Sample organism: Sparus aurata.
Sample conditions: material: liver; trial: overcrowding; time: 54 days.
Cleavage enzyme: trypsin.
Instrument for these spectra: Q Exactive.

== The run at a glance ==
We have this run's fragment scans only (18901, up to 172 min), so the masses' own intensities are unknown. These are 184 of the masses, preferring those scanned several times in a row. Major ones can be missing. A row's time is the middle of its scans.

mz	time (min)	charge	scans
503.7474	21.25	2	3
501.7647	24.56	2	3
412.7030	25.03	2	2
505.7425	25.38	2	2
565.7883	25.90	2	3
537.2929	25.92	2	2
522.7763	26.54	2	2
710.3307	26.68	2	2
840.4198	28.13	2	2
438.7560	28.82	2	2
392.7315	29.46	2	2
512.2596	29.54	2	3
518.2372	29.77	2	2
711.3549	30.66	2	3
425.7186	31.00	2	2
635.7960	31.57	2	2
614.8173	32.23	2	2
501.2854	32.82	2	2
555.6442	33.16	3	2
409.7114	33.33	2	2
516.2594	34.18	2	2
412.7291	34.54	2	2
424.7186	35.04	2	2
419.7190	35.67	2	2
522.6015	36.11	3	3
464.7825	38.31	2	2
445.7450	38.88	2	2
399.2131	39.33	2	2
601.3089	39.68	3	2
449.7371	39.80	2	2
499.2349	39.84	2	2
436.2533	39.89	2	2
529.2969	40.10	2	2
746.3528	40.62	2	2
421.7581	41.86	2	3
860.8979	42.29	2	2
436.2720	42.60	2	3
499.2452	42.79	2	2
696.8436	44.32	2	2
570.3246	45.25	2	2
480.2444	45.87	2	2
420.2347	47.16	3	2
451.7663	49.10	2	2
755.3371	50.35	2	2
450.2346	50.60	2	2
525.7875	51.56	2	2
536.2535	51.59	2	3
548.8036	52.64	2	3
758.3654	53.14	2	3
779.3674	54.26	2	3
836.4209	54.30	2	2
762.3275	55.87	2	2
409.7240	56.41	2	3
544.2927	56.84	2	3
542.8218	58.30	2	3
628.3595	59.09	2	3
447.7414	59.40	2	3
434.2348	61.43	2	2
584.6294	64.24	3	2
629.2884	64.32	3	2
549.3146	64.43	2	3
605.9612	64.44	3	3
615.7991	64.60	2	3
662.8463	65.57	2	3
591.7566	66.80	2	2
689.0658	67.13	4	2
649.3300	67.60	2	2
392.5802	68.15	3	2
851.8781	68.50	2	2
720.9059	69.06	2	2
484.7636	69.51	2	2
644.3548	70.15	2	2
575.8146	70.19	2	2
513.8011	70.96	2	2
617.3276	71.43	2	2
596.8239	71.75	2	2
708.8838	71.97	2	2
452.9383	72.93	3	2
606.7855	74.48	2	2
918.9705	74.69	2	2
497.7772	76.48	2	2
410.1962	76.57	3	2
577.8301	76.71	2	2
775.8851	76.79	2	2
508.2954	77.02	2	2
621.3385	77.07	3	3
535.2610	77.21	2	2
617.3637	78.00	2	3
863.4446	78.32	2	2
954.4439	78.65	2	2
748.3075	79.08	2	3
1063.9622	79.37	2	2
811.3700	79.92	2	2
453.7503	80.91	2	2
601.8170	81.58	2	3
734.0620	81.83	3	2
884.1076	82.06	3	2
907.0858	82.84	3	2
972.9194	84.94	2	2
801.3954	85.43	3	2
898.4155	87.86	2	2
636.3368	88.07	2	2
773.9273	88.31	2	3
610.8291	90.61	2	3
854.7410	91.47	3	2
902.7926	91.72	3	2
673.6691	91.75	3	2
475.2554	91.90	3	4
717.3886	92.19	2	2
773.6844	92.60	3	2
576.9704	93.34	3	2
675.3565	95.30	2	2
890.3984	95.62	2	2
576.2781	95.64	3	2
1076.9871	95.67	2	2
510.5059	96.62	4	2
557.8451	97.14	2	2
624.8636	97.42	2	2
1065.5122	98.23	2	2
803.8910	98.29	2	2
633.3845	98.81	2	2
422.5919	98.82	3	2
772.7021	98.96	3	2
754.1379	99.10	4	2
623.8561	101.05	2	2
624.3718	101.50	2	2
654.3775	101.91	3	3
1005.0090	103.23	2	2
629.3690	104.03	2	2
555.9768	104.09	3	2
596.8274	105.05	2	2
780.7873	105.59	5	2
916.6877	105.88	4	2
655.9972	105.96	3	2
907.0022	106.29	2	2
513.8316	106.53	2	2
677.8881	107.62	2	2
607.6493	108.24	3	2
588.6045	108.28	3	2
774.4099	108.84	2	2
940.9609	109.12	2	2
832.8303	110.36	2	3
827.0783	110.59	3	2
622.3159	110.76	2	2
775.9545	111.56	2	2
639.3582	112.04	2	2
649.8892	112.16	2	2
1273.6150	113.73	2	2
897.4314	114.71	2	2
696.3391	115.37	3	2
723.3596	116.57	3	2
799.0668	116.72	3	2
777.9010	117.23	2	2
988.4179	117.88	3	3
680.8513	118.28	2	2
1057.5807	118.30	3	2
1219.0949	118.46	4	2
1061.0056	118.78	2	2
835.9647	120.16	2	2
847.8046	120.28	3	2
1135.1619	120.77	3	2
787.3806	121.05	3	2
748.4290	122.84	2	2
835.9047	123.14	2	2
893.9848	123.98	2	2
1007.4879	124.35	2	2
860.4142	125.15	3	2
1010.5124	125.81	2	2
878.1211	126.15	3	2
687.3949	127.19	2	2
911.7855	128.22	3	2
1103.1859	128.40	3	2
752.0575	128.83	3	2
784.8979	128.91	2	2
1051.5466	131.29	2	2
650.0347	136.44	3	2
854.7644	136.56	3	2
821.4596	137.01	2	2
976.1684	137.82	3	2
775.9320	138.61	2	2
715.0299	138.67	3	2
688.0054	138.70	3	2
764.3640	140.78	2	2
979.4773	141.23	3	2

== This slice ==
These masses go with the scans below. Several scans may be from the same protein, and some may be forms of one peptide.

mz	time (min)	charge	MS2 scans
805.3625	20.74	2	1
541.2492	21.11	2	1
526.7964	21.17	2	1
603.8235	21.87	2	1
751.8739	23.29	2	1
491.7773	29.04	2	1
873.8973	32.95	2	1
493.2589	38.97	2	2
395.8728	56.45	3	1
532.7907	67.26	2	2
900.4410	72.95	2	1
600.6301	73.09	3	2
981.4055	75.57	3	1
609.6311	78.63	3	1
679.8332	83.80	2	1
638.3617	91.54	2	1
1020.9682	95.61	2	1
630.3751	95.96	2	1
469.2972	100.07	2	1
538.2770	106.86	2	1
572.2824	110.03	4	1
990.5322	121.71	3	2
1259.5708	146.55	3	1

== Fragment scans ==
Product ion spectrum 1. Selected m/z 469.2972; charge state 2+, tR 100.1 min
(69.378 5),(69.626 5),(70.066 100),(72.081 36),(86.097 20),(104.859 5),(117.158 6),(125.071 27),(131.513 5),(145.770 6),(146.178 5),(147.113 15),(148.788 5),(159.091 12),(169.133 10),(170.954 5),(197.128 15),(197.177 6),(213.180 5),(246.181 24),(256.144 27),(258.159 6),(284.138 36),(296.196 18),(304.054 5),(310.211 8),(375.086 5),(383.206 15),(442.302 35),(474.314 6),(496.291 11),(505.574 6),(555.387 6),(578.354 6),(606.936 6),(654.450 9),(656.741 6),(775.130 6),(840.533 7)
Fragment ions: 70.07 -> Imm-P, 284.14 -> b2, 72.08 -> Imm-V, 442.30 -> y4, 256.14 -> a2, 246.18 -> y2, 86.10 -> Imm-L/I, 296.20 -> internal-PVV, 147.11 -> y1, 197.13 -> internal-PV, 383.21 -> b3, 159.09 -> Imm-W, 496.29 -> b4, 169.13 -> internal-PV-CO, 654.45 -> y6, 310.21 -> internal-VLP, 840.53 -> y7, 555.39 -> y5
Leading candidate: PWVLPVVK
Confidence: almost certain
From: Aspartate aminotransferase (GOT1, A0A671WT87)

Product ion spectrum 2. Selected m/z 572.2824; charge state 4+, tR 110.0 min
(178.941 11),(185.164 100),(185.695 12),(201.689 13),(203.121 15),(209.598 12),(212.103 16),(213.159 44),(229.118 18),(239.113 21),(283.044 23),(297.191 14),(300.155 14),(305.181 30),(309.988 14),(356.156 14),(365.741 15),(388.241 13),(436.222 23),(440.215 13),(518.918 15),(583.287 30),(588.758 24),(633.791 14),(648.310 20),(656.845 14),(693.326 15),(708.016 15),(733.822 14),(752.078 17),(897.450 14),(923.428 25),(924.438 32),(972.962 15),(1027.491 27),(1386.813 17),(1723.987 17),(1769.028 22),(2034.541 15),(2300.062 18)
Fragment ions: 185.16 -> a2, 213.16 -> b2, 305.18 -> y3, 583.29 -> y5, 1027.49 -> y9, 923.43 -> y17(2+), 436.22 -> y4, 239.11 -> internal-TH, 648.31 -> y18(3+), 229.12 -> internal-ID, 212.10 -> internal-PGG, 693.33 -> y12-NH3(2+), 440.22 -> y8-NH3(2+)
Leading candidate: LVMPGGIDTHTHMELAFMGTK
Confidence: highly likely
From: Dihydropyrimidinase (DPYS, A0A671VFD2)

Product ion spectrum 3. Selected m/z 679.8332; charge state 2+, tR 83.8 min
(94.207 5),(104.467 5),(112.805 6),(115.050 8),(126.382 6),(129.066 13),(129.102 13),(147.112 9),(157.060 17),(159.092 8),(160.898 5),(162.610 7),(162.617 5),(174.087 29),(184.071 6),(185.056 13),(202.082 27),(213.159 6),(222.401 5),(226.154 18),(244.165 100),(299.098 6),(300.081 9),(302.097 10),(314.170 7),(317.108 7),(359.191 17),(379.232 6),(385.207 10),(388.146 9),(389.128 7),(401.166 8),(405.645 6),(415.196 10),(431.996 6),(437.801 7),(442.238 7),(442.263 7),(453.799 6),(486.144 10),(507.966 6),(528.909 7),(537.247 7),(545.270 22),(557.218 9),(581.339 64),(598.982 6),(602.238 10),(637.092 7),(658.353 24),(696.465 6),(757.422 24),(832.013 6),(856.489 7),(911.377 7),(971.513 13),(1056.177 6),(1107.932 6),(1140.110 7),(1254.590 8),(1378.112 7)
Fragment ions: 244.17 -> y2, 174.09 -> a2, 202.08 -> b2, 658.35 -> y5, 757.42 -> y6, 545.27 -> y4, 226.15 -> y2-H2O, 359.19 -> y3, 971.51 -> y8, 129.10 -> y1-H2O, 185.06 -> b2-NH3, 385.21 -> internal-ADVV, 486.14 -> b5-NH3, 602.24 -> b6, 302.10 -> internal-DAD, 415.20 -> internal-IWD, 388.15 -> b4, 300.08 -> b3-NH3, 147.11 -> y1, 159.09 -> Imm-W, 401.17 -> internal-DADV, 314.17 -> internal-DVV, 389.13 -> internal-SDAD, 317.11 -> b3, 856.49 -> y7, 213.16 -> internal-VI, 184.07 -> b2-H2O, 299.10 -> b3-H2O
Leading candidate: NSDADVVIWDPK
Confidence: almost certain
From: Dihydropyrimidinase (DPYS, A0A671VFD2)

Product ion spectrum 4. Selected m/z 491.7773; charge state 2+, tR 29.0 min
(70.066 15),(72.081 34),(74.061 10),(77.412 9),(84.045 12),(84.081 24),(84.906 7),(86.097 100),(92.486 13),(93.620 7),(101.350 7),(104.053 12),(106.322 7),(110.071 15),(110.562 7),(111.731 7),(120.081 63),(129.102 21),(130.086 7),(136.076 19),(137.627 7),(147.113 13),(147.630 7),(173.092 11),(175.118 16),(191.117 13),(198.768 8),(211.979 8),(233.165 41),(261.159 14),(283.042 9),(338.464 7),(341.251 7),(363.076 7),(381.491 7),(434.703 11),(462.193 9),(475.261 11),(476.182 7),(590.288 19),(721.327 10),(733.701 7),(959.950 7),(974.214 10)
Fragment ions: none made
Leading candidate: not identified

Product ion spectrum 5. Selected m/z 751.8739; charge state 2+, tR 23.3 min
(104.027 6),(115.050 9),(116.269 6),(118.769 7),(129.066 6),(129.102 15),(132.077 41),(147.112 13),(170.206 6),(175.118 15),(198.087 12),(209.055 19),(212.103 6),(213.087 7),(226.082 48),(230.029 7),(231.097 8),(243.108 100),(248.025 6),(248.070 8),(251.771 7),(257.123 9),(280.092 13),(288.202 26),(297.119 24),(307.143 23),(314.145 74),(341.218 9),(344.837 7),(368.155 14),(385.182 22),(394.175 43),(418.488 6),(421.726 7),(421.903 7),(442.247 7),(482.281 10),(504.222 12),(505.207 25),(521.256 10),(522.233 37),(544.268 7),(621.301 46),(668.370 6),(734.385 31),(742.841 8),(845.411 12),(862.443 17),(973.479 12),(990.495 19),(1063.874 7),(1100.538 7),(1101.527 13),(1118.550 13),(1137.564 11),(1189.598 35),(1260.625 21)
Fragment ions: 243.11 -> b2, 314.15 -> b3, 226.08 -> b2-NH3, 621.30 -> y5, 394.18 -> y3, 522.23 -> y4, 1189.60 -> y10, 734.39 -> y6, 505.21 -> y4-NH3, 297.12 -> b3-NH3, 307.14 -> y2, 385.18 -> b4, 1260.63 -> y11, 990.50 -> y8, 862.44 -> y7, 129.10 -> y1-H2O, 368.16 -> b4-NH3, 1101.53 -> y9-NH3, 1118.55 -> y9, 147.11 -> y1, 973.48 -> y8-NH3, 845.41 -> y7-NH3, 504.22 -> y4-H2O, 257.12 -> internal-QQ, 341.22 -> internal-QLV, 248.07 -> internal-SC(cam)
Leading candidate: NQAAQQQLVQSC(cam)K
Confidence: almost certain
From: Talin 1 (TLN1, A0A671YDV1)

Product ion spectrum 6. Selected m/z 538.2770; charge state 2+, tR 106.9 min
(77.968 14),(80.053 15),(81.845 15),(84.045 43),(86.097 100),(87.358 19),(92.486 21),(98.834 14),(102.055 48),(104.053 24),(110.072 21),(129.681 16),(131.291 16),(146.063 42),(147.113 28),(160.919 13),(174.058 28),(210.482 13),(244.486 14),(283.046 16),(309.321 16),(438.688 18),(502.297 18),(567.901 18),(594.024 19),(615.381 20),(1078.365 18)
Fragment ions: none made
Leading candidate: no reliable match

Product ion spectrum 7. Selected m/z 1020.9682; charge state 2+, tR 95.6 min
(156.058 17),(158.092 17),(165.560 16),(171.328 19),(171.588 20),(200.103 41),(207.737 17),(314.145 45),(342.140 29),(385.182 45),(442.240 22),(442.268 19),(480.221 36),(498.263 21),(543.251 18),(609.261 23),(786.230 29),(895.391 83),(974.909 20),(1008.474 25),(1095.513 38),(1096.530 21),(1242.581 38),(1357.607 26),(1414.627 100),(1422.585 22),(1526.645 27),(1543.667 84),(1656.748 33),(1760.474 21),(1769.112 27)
Fragment ions: 1414.63 -> y13, 1543.67 -> y14, 895.39 -> y8, 314.15 -> b3, 385.18 -> b4, 200.10 -> b2, 1242.58 -> y11, 1095.51 -> y10, 480.22 -> y4, 1656.75 -> y15, 1526.65 -> y14-NH3, 1357.61 -> y12, 1008.47 -> y9, 609.26 -> y5, 498.26 -> b5, 158.09 -> y1-NH3
Leading candidate: AQNALEGDFSISQAEMSSR
Confidence: almost certain
From: ATP-binding cassette sub-family F member 1 (ABCF1, A0A671U290)

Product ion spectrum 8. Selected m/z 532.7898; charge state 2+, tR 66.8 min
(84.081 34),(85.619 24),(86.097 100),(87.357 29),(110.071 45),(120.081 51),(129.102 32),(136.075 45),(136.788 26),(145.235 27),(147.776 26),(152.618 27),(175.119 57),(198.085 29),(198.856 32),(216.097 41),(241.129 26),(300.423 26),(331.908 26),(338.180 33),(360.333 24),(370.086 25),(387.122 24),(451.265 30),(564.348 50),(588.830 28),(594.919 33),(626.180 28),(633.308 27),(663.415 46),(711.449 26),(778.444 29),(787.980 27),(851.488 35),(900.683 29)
Fragment ions: 86.10 -> Imm-L/I, 175.12 -> y1, 564.35 -> y4, 663.42 -> y5, 136.08 -> Imm-Y, 216.10 -> b3, 338.18 -> y2, 451.27 -> y3, 198.09 -> b3-H2O, 778.44 -> y6
Leading candidate: GGTADVLLYR
Confidence: almost certain
From: Cytochrome c oxidase subunit 7A1, mitochondrial (LOC115575458, A0A671TVL1)

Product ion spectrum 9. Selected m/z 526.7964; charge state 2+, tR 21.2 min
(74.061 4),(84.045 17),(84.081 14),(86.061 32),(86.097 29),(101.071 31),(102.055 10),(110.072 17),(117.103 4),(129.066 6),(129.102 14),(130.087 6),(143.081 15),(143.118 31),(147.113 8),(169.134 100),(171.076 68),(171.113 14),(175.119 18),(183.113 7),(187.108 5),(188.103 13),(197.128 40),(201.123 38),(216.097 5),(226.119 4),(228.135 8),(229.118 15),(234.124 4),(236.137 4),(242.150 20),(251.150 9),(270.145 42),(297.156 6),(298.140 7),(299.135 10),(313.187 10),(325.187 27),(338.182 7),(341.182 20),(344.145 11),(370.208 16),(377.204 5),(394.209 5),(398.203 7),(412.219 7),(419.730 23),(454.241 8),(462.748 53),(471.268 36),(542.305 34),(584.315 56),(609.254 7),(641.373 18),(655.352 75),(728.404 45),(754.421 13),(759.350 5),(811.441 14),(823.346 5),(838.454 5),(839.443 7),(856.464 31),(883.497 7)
Fragment ions: 169.13 -> a2, 728.40 -> y7, 197.13 -> b2, 471.27 -> y4, 542.31 -> y5, 856.46 -> y8, 101.07 -> Imm-Q, 325.19 -> b3, 419.73 -> y8-H2O(2+), 641.37 -> y6, 175.12 -> y1, 84.05 -> Imm-Q-NH3, 454.24 -> y4-NH3, 412.22 -> b4, 839.44 -> y8-NH3, 297.16 -> internal-APQ, 394.21 -> b4-H2O, 838.45 -> y8-H2O
Leading candidate: PVQSVAPQAR
Confidence: almost certain
From: Drebrin (dbn1, A0A671VC60)

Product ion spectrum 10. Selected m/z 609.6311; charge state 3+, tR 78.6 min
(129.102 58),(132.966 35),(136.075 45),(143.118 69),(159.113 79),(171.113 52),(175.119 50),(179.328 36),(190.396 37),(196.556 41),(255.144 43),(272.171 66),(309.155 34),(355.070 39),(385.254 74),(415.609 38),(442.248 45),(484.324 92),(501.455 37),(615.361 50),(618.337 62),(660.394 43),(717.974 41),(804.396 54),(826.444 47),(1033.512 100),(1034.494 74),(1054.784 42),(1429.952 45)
Fragment ions: 484.32 -> y4, 385.25 -> y3, 143.12 -> a2, 272.17 -> y2, 171.11 -> b2, 615.36 -> y5, 175.12 -> y1, 255.14 -> y2-NH3
Leading candidate: AVTNHPQDSFDMVIPR
Confidence: highly likely
From: G protein-coupled receptor, class C, group 5, member C (GPRC5C, A0A671XHS9)

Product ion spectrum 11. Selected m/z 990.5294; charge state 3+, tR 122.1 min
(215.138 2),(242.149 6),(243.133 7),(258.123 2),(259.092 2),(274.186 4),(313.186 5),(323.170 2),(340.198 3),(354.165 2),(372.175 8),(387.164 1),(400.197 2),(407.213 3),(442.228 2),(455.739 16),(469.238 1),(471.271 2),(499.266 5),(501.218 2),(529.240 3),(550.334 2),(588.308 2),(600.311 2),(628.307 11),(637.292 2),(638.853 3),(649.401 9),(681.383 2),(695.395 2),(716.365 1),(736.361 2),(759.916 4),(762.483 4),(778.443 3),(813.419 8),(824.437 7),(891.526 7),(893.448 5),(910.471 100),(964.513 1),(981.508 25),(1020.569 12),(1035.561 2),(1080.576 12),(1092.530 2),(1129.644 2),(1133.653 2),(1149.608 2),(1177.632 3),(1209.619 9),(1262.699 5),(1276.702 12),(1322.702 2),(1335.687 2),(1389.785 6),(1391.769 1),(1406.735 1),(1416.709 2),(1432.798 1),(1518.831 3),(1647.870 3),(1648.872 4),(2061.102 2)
Fragment ions: 910.47 -> y8, 981.51 -> y9, 455.74 -> y8(2+), 1276.70 -> b12, 1080.58 -> y10, 628.31 -> b6, 1209.62 -> y11, 649.40 -> internal-PNKPLV, 813.42 -> y7, 372.18 -> internal-IEE, 243.13 -> internal-IE, 824.44 -> b15(2+), 1389.79 -> b13, 242.15 -> b3, 313.19 -> b4, 499.27 -> b5, 893.45 -> y8-NH3, 759.92 -> b14(2+), 274.19 -> y2, 1648.87 -> b15 13C, 407.21 -> y7(2+), 340.20 -> internal-PNK, 1647.87 -> b15, 1518.83 -> b14, 638.85 -> b12(2+), 1177.63 -> b11, 259.09 -> internal-EE, 215.14 -> internal-IE-CO, 354.17 -> internal-IEE-H2O, 588.31 -> y5, 550.33 -> internal-PNKPL, 1322.70 -> y12, 695.40 -> b13(2+), 258.12 -> internal-AW, 471.27 -> a5, 637.29 -> internal-PPQANE, 501.22 -> internal-EEIE, 681.38 -> internal-PLVIEE, 323.17 -> internal-PPQ, 600.31 -> a6, 716.37 -> y6, 387.16 -> internal-AWE, 469.24 -> internal-EPNK
Leading candidate: AAVAWEPNKPLVIEEIEVAPPQANEVR
Confidence: almost certain
From: Alcohol dehydrogenase 1-like (LOC115566408, A0A671WYC0)

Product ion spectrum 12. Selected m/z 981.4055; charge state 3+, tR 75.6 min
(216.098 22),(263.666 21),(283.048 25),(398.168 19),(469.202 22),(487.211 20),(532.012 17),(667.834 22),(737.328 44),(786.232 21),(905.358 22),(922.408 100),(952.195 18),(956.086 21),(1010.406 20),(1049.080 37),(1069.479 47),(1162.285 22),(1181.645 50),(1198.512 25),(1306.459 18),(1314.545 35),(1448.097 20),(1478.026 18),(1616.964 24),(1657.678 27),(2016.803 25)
Fragment ions: 922.41 -> y9, 1069.48 -> y10, 737.33 -> y7, 1657.68 -> y15, 1198.51 -> y11, 905.36 -> b9-H2O, 469.20 -> b5-H2O, 216.10 -> internal-SQ, 487.21 -> b5, 1010.41 -> y18(2+), 398.17 -> b4-H2O
Leading candidate: EGTQASEGYFSQSQEDEFGQSEESSAK
Confidence: highly likely
From: Drebrin (dbn1, A0A671VC60)

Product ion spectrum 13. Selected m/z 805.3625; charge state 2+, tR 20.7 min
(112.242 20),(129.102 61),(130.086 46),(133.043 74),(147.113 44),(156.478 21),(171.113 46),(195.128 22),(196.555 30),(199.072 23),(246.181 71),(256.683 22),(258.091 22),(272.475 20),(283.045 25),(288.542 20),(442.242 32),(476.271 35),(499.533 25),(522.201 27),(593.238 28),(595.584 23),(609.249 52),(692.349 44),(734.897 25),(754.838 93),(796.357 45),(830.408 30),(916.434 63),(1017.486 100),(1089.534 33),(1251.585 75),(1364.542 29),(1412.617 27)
Fragment ions: 1017.49 -> y9, 754.84 -> y13(2+), 1251.59 -> y11, 133.04 -> Imm-C(cam), 246.18 -> y2, 916.43 -> y8, 129.10 -> y1-H2O, 609.25 -> b11-H2O(2+), 130.09 -> y1-NH3, 171.11 -> a2, 796.36 -> precursor-H2O(2+), 692.35 -> y6, 147.11 -> y1, 476.27 -> y4, 1364.54 -> b12, 593.24 -> b5, 522.20 -> b4, 258.09 -> internal-PC(cam)
Leading candidate: TPC(cam)YATSHSETEVK
Confidence: more likely than not

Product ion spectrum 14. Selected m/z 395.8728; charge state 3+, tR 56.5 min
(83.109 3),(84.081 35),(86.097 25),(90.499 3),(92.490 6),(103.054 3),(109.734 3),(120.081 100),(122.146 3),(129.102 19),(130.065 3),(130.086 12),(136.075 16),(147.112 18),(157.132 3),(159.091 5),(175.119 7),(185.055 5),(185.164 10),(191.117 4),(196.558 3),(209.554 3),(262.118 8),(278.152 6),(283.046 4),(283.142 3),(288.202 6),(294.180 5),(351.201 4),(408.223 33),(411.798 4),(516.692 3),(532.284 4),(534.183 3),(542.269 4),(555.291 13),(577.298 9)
Fragment ions: 120.08 -> Imm-F, 84.08 -> Imm-K-NH3, 408.22 -> y4, 129.10 -> y1-H2O, 147.11 -> y1, 555.29 -> y5, 130.09 -> y1-NH3, 262.12 -> internal-FGG, 278.15 -> y5(2+), 159.09 -> Imm-W, 294.18 -> y2, 542.27 -> b5-H2O, 351.20 -> y3
Leading candidate: KWTGSAFGGFK
Confidence: almost certain
From: Alcohol dehydrogenase 1-like (LOC115566408, A0A671WYC0)

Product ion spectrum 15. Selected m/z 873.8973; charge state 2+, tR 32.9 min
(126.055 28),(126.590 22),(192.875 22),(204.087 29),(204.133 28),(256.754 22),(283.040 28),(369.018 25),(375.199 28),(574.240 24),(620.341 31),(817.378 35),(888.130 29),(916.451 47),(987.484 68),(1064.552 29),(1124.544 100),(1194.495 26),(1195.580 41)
Fragment ions: 1124.54 -> y10, 987.48 -> y9, 916.45 -> y8, 1195.58 -> y11, 817.38 -> y7, 375.20 -> y3
Leading candidate: MEQYAHAVENAQEAR
Confidence: highly likely
From: Non-muscle caldesmon-like (lsp1a, A0A671U8L8)

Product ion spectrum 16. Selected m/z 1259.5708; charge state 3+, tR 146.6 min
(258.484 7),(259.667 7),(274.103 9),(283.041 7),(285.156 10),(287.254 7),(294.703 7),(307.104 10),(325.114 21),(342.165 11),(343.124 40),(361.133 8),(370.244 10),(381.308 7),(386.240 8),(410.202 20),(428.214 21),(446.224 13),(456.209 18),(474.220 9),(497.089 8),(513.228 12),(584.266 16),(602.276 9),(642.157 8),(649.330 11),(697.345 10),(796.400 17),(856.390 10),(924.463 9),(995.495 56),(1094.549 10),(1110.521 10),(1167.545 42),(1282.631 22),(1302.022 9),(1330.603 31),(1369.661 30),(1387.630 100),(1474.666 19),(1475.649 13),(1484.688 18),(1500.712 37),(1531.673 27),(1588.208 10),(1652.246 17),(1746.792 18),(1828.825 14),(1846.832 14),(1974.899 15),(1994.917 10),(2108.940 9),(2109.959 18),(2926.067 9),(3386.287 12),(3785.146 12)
Fragment ions: 1387.63 -> y12, 995.50 -> y8, 1167.55 -> y10, 343.12 -> b4-H2O, 1500.71 -> y13, 1330.60 -> y11, 1531.67 -> y26(2+), 456.21 -> b5-H2O, 796.40 -> y6, 1652.25 -> y29(2+), 1846.83 -> y16, 1828.83 -> y16-H2O, 446.22 -> a5, 513.23 -> b6-H2O, 649.33 -> y5, 697.35 -> b8-H2O, 1110.52 -> y9, 1588.21 -> y27(2+), 602.28 -> b7, 474.22 -> b5, 274.10 -> b3, 924.46 -> y7, 361.13 -> b4
Leading candidate: EGSSIGAIDSNLDWSHNFTNMLGYGDAQFTELMR
Confidence: highly likely
From: Citrate synthase (CS, A0A0B4KJH3)

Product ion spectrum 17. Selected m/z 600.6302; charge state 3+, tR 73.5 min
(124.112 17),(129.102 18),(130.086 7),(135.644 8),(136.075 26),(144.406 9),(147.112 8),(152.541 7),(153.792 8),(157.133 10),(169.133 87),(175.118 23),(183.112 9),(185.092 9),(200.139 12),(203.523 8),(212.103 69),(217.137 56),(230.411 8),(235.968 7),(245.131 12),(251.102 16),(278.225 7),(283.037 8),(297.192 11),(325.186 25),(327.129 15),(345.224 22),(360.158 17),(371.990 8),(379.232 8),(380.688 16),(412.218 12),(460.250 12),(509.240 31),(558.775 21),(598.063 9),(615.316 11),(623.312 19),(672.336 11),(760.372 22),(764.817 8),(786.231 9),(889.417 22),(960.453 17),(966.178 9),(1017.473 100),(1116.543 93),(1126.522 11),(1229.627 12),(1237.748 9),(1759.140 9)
Fragment ions: 1017.47 -> y9, 1116.54 -> y10, 212.10 -> internal-PN, 217.14 -> a2, 509.24 -> y9(2+), 136.08 -> Imm-Y, 325.19 -> internal-PNI, 175.12 -> y1, 760.37 -> y6, 345.22 -> y3, 889.42 -> y7, 558.78 -> y10(2+), 623.31 -> y5, 360.16 -> b3, 960.45 -> y8, 380.69 -> y6(2+), 327.13 -> internal-DPN, 460.25 -> y4, 1229.63 -> y11, 245.13 -> b2, 672.34 -> y12(2+), 615.32 -> y11(2+)
Leading candidate: IMDPNIVGAEHYDVAR
Confidence: almost certain
From: ATP synthase subunit beta (ATP5F1B, A0A671YXY2)

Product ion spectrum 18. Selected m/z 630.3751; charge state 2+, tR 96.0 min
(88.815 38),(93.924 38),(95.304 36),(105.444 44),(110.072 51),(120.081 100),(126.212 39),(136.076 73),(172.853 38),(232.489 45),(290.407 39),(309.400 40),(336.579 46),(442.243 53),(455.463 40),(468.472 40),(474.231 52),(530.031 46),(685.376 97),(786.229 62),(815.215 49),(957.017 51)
Fragment ions: 685.38 -> b6
Leading candidate: VDRGRTITITK
Confidence: about even
From: Myomesin 3 (MYOM3, A0A671WGE2), if the peptide is right

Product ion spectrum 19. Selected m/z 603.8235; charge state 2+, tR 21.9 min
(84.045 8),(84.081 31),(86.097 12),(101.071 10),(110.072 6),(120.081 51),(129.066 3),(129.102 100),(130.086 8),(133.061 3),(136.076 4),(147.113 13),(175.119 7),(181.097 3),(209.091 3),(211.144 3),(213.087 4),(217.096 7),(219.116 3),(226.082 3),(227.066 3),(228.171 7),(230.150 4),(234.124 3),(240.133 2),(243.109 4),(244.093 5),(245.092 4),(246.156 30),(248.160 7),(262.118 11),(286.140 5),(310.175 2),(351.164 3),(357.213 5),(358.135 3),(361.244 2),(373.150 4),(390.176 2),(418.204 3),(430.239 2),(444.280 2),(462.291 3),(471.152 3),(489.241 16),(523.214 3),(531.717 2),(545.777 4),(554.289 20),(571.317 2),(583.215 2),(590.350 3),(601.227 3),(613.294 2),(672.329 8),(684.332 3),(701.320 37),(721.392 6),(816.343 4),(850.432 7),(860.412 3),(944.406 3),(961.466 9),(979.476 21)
Fragment ions: 129.10 -> y1-H2O, 84.08 -> Imm-K-NH3, 979.48 -> y8, 554.29 -> y9(2+), 147.11 -> y1, 86.10 -> Imm-L/I, 101.07 -> Imm-Q, 961.47 -> y8-H2O, 130.09 -> y1-NH3, 84.05 -> Imm-E-H2O, 248.16 -> y2, 228.17 -> b2, 850.43 -> y7, 721.39 -> y6, 357.21 -> b3, 230.15 -> y2-H2O, 545.78 -> y9-NH3(2+), 590.35 -> y5, 211.14 -> b2-NH3, 462.29 -> y4, 444.28 -> y4-H2O, 361.24 -> y3
Leading candidate: VKEEMQTLTK
Confidence: almost certain
From: Dihydropyrimidinase (DPYS, A0A671VFD2)

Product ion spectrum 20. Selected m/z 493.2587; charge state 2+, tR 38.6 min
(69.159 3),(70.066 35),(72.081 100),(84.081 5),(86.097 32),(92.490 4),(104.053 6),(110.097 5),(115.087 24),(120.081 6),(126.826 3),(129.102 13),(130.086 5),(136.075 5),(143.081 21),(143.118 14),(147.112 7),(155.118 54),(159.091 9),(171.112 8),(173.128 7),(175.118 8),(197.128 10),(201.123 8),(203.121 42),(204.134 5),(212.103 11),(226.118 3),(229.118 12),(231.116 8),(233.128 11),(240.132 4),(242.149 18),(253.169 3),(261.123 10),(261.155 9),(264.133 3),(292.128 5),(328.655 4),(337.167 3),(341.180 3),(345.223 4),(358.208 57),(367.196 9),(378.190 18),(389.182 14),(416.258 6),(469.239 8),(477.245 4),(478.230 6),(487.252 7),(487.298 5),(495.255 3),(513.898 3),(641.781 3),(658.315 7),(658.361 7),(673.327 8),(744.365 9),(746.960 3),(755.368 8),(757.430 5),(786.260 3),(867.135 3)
Fragment ions: 72.08 -> Imm-V, 358.21 -> y3, 70.07 -> Imm-P, 115.09 -> a2, 143.08 -> b2, 242.15 -> b3, 143.12 -> internal-AV-CO, 129.10 -> y1-H2O, 212.10 -> internal-PN, 261.16 -> y2, 159.09 -> Imm-W, 744.37 -> y6, 469.24 -> y4-H2O, 171.11 -> internal-AV, 673.33 -> y5, 147.11 -> y1, 487.25 -> y4, 84.08 -> Imm-K-NH3, 130.09 -> y1-NH3, 328.66 -> y5-NH3(2+), 337.17 -> y5(2+), 341.18 -> y3-NH3
Leading candidate: AAVAWEPNK
Confidence: almost certain
From: Alcohol dehydrogenase 1-like (LOC115566408, A0A671WYC0)

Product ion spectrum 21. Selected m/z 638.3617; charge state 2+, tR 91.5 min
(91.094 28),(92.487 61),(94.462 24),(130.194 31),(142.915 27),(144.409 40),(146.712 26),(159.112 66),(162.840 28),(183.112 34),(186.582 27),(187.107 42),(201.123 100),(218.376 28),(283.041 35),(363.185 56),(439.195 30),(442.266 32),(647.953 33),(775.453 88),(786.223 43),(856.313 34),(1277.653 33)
Fragment ions: 775.45 -> y7, 159.11 -> a2, 363.19 -> y3, 187.11 -> b2
Leading candidate: VSNSLSVLLSEK
Confidence: highly likely
From: Eukaryotic translation initiation factor 3 subunit J (EIF3J, A0A671VB97)

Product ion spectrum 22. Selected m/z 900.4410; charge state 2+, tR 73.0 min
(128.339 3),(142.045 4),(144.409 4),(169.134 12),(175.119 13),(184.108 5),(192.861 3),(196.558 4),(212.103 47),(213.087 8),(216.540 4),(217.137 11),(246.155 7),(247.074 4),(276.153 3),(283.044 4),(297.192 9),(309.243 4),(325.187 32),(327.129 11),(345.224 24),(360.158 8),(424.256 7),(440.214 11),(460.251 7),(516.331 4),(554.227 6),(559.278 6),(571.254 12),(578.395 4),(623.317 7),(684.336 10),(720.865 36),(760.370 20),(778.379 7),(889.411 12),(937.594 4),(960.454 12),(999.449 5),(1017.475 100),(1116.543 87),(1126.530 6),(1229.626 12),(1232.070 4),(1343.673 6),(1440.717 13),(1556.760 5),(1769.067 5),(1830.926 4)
The same neutral mass as scan 17, at another charge. Recurring here: scan 17's y4, y5, y6, y7, y8, y9, y10 and y11.
Fragment ions: 1017.48 -> y9, 1116.54 -> y10, 212.10 -> internal-PN, 720.87 -> y13(2+), 325.19 -> internal-PNI, 345.22 -> y3, 760.37 -> y6, 1440.72 -> y13, 175.12 -> y1, 1229.63 -> y11, 960.45 -> y8, 889.41 -> y7, 571.25 -> b5, 440.21 -> internal-DPNI, 327.13 -> internal-DPN, 217.14 -> a2, 684.34 -> b6, 213.09 -> internal-DP, 360.16 -> b3, 246.16 -> y2, 623.32 -> y5, 424.26 -> internal-PNIV, 460.25 -> y4, 778.38 -> y14(2+), 1343.67 -> y12, 554.23 -> b5-NH3, 184.11 -> internal-PN-CO, 247.07 -> internal-MD
Leading candidate: IMDPNIVGAEHYDVAR
Confidence: almost certain
From: ATP synthase subunit beta (ATP5F1B, A0A671YXY2)

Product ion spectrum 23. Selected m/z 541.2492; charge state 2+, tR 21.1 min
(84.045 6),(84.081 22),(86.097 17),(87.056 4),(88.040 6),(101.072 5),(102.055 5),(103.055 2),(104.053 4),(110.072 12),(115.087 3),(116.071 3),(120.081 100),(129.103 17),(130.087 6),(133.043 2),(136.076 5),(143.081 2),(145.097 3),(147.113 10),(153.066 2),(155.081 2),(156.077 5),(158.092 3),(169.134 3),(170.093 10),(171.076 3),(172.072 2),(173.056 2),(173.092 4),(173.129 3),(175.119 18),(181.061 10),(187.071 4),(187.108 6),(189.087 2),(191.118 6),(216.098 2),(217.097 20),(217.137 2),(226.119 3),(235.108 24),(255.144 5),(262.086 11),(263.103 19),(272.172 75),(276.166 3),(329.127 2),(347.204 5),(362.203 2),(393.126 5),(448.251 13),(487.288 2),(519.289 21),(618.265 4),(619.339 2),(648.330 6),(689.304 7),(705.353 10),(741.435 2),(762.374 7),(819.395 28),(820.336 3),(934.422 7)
Fragment ions: 120.08 -> Imm-F, 819.40 -> y9, 235.11 -> a2, 519.29 -> y5, 263.10 -> b2, 175.12 -> y1, 448.25 -> y4, 705.35 -> y7, 934.42 -> y10, 762.37 -> y8, 648.33 -> y6, 84.05 -> Imm-E-H2O, 88.04 -> Imm-D, 347.20 -> y3, 102.06 -> Imm-E, 173.09 -> internal-AT, 187.07 -> internal-GE, 158.09 -> y1-NH3, 145.10 -> internal-AT-CO, 276.17 -> y2, 172.07 -> internal-GGG, 155.08 -> internal-AT-H2O, 173.06 -> internal-DG
Leading candidate: FDGGGEATATR
Confidence: almost certain
From: alpha-1,2-Mannosidase (MAN1C1, A0A671WNB0)

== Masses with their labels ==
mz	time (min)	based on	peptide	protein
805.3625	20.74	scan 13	TPC(cam)YATSHSETEVK (uncertain)	-
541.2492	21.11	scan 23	FDGGGEATATR	MAN1C1
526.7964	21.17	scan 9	PVQSVAPQAR	dbn1
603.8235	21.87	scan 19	VKEEMQTLTK	DPYS
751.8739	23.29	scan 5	NQAAQQQLVQSC(cam)K	TLN1
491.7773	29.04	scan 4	unknown	-
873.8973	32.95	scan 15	MEQYAHAVENAQEAR	lsp1a
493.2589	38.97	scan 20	AAVAWEPNK	Alcohol dehydrogenase 1-like (A0A671WYC0)
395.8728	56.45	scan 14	KWTGSAFGGFK	Alcohol dehydrogenase 1-like (A0A671WYC0)
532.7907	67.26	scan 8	GGTADVLLYR	Cytochrome c oxidase subunit 7A1, mitochondrial (A0A671TVL1)
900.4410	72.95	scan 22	IMDPNIVGAEHYDVAR	ATP5F1B
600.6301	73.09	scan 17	IMDPNIVGAEHYDVAR	ATP5F1B
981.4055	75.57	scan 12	EGTQASEGYFSQSQEDEFGQSEESSAK	dbn1
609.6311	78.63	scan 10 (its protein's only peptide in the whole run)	AVTNHPQDSFDMVIPR	GPRC5C (rests on one peptide)
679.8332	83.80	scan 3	NSDADVVIWDPK	DPYS
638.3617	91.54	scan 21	VSNSLSVLLSEK	EIF3J
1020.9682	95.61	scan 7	AQNALEGDFSISQAEMSSR	ABCF1
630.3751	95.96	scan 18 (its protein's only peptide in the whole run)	VDRGRTITITK (uncertain)	MYOM3, if the peptide is right (rests on one peptide)
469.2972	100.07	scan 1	PWVLPVVK	GOT1
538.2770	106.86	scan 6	unknown	-
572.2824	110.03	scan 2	LVMPGGIDTHTHMELAFMGTK	DPYS
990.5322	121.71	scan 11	AAVAWEPNKPLVIEEIEVAPPQANEVR	Alcohol dehydrogenase 1-like (A0A671WYC0)
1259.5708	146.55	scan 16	EGSSIGAIDSNLDWSHNFTNMLGYGDAQFTELMR	Citrate synthase (A0A0B4KJH3)

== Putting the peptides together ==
- Scans 2, 3 and 19: 3 peptides of Dihydropyrimidinase (DPYS, A0A671VFD2). These scans cover residues 54-74, 138-147 and 394-405 of its 504 residues.
- Scans 9 and 12: 2 peptides of Drebrin (dbn1, A0A671VC60). These scans cover residues 347-356 and 480-506 of its 521 residues.
- Scans 11, 14 and 20: 3 peptides of Alcohol dehydrogenase 1-like (LOC115566408, A0A671WYC0). These scans cover residues 42-68 and 345-355 of its 409 residues.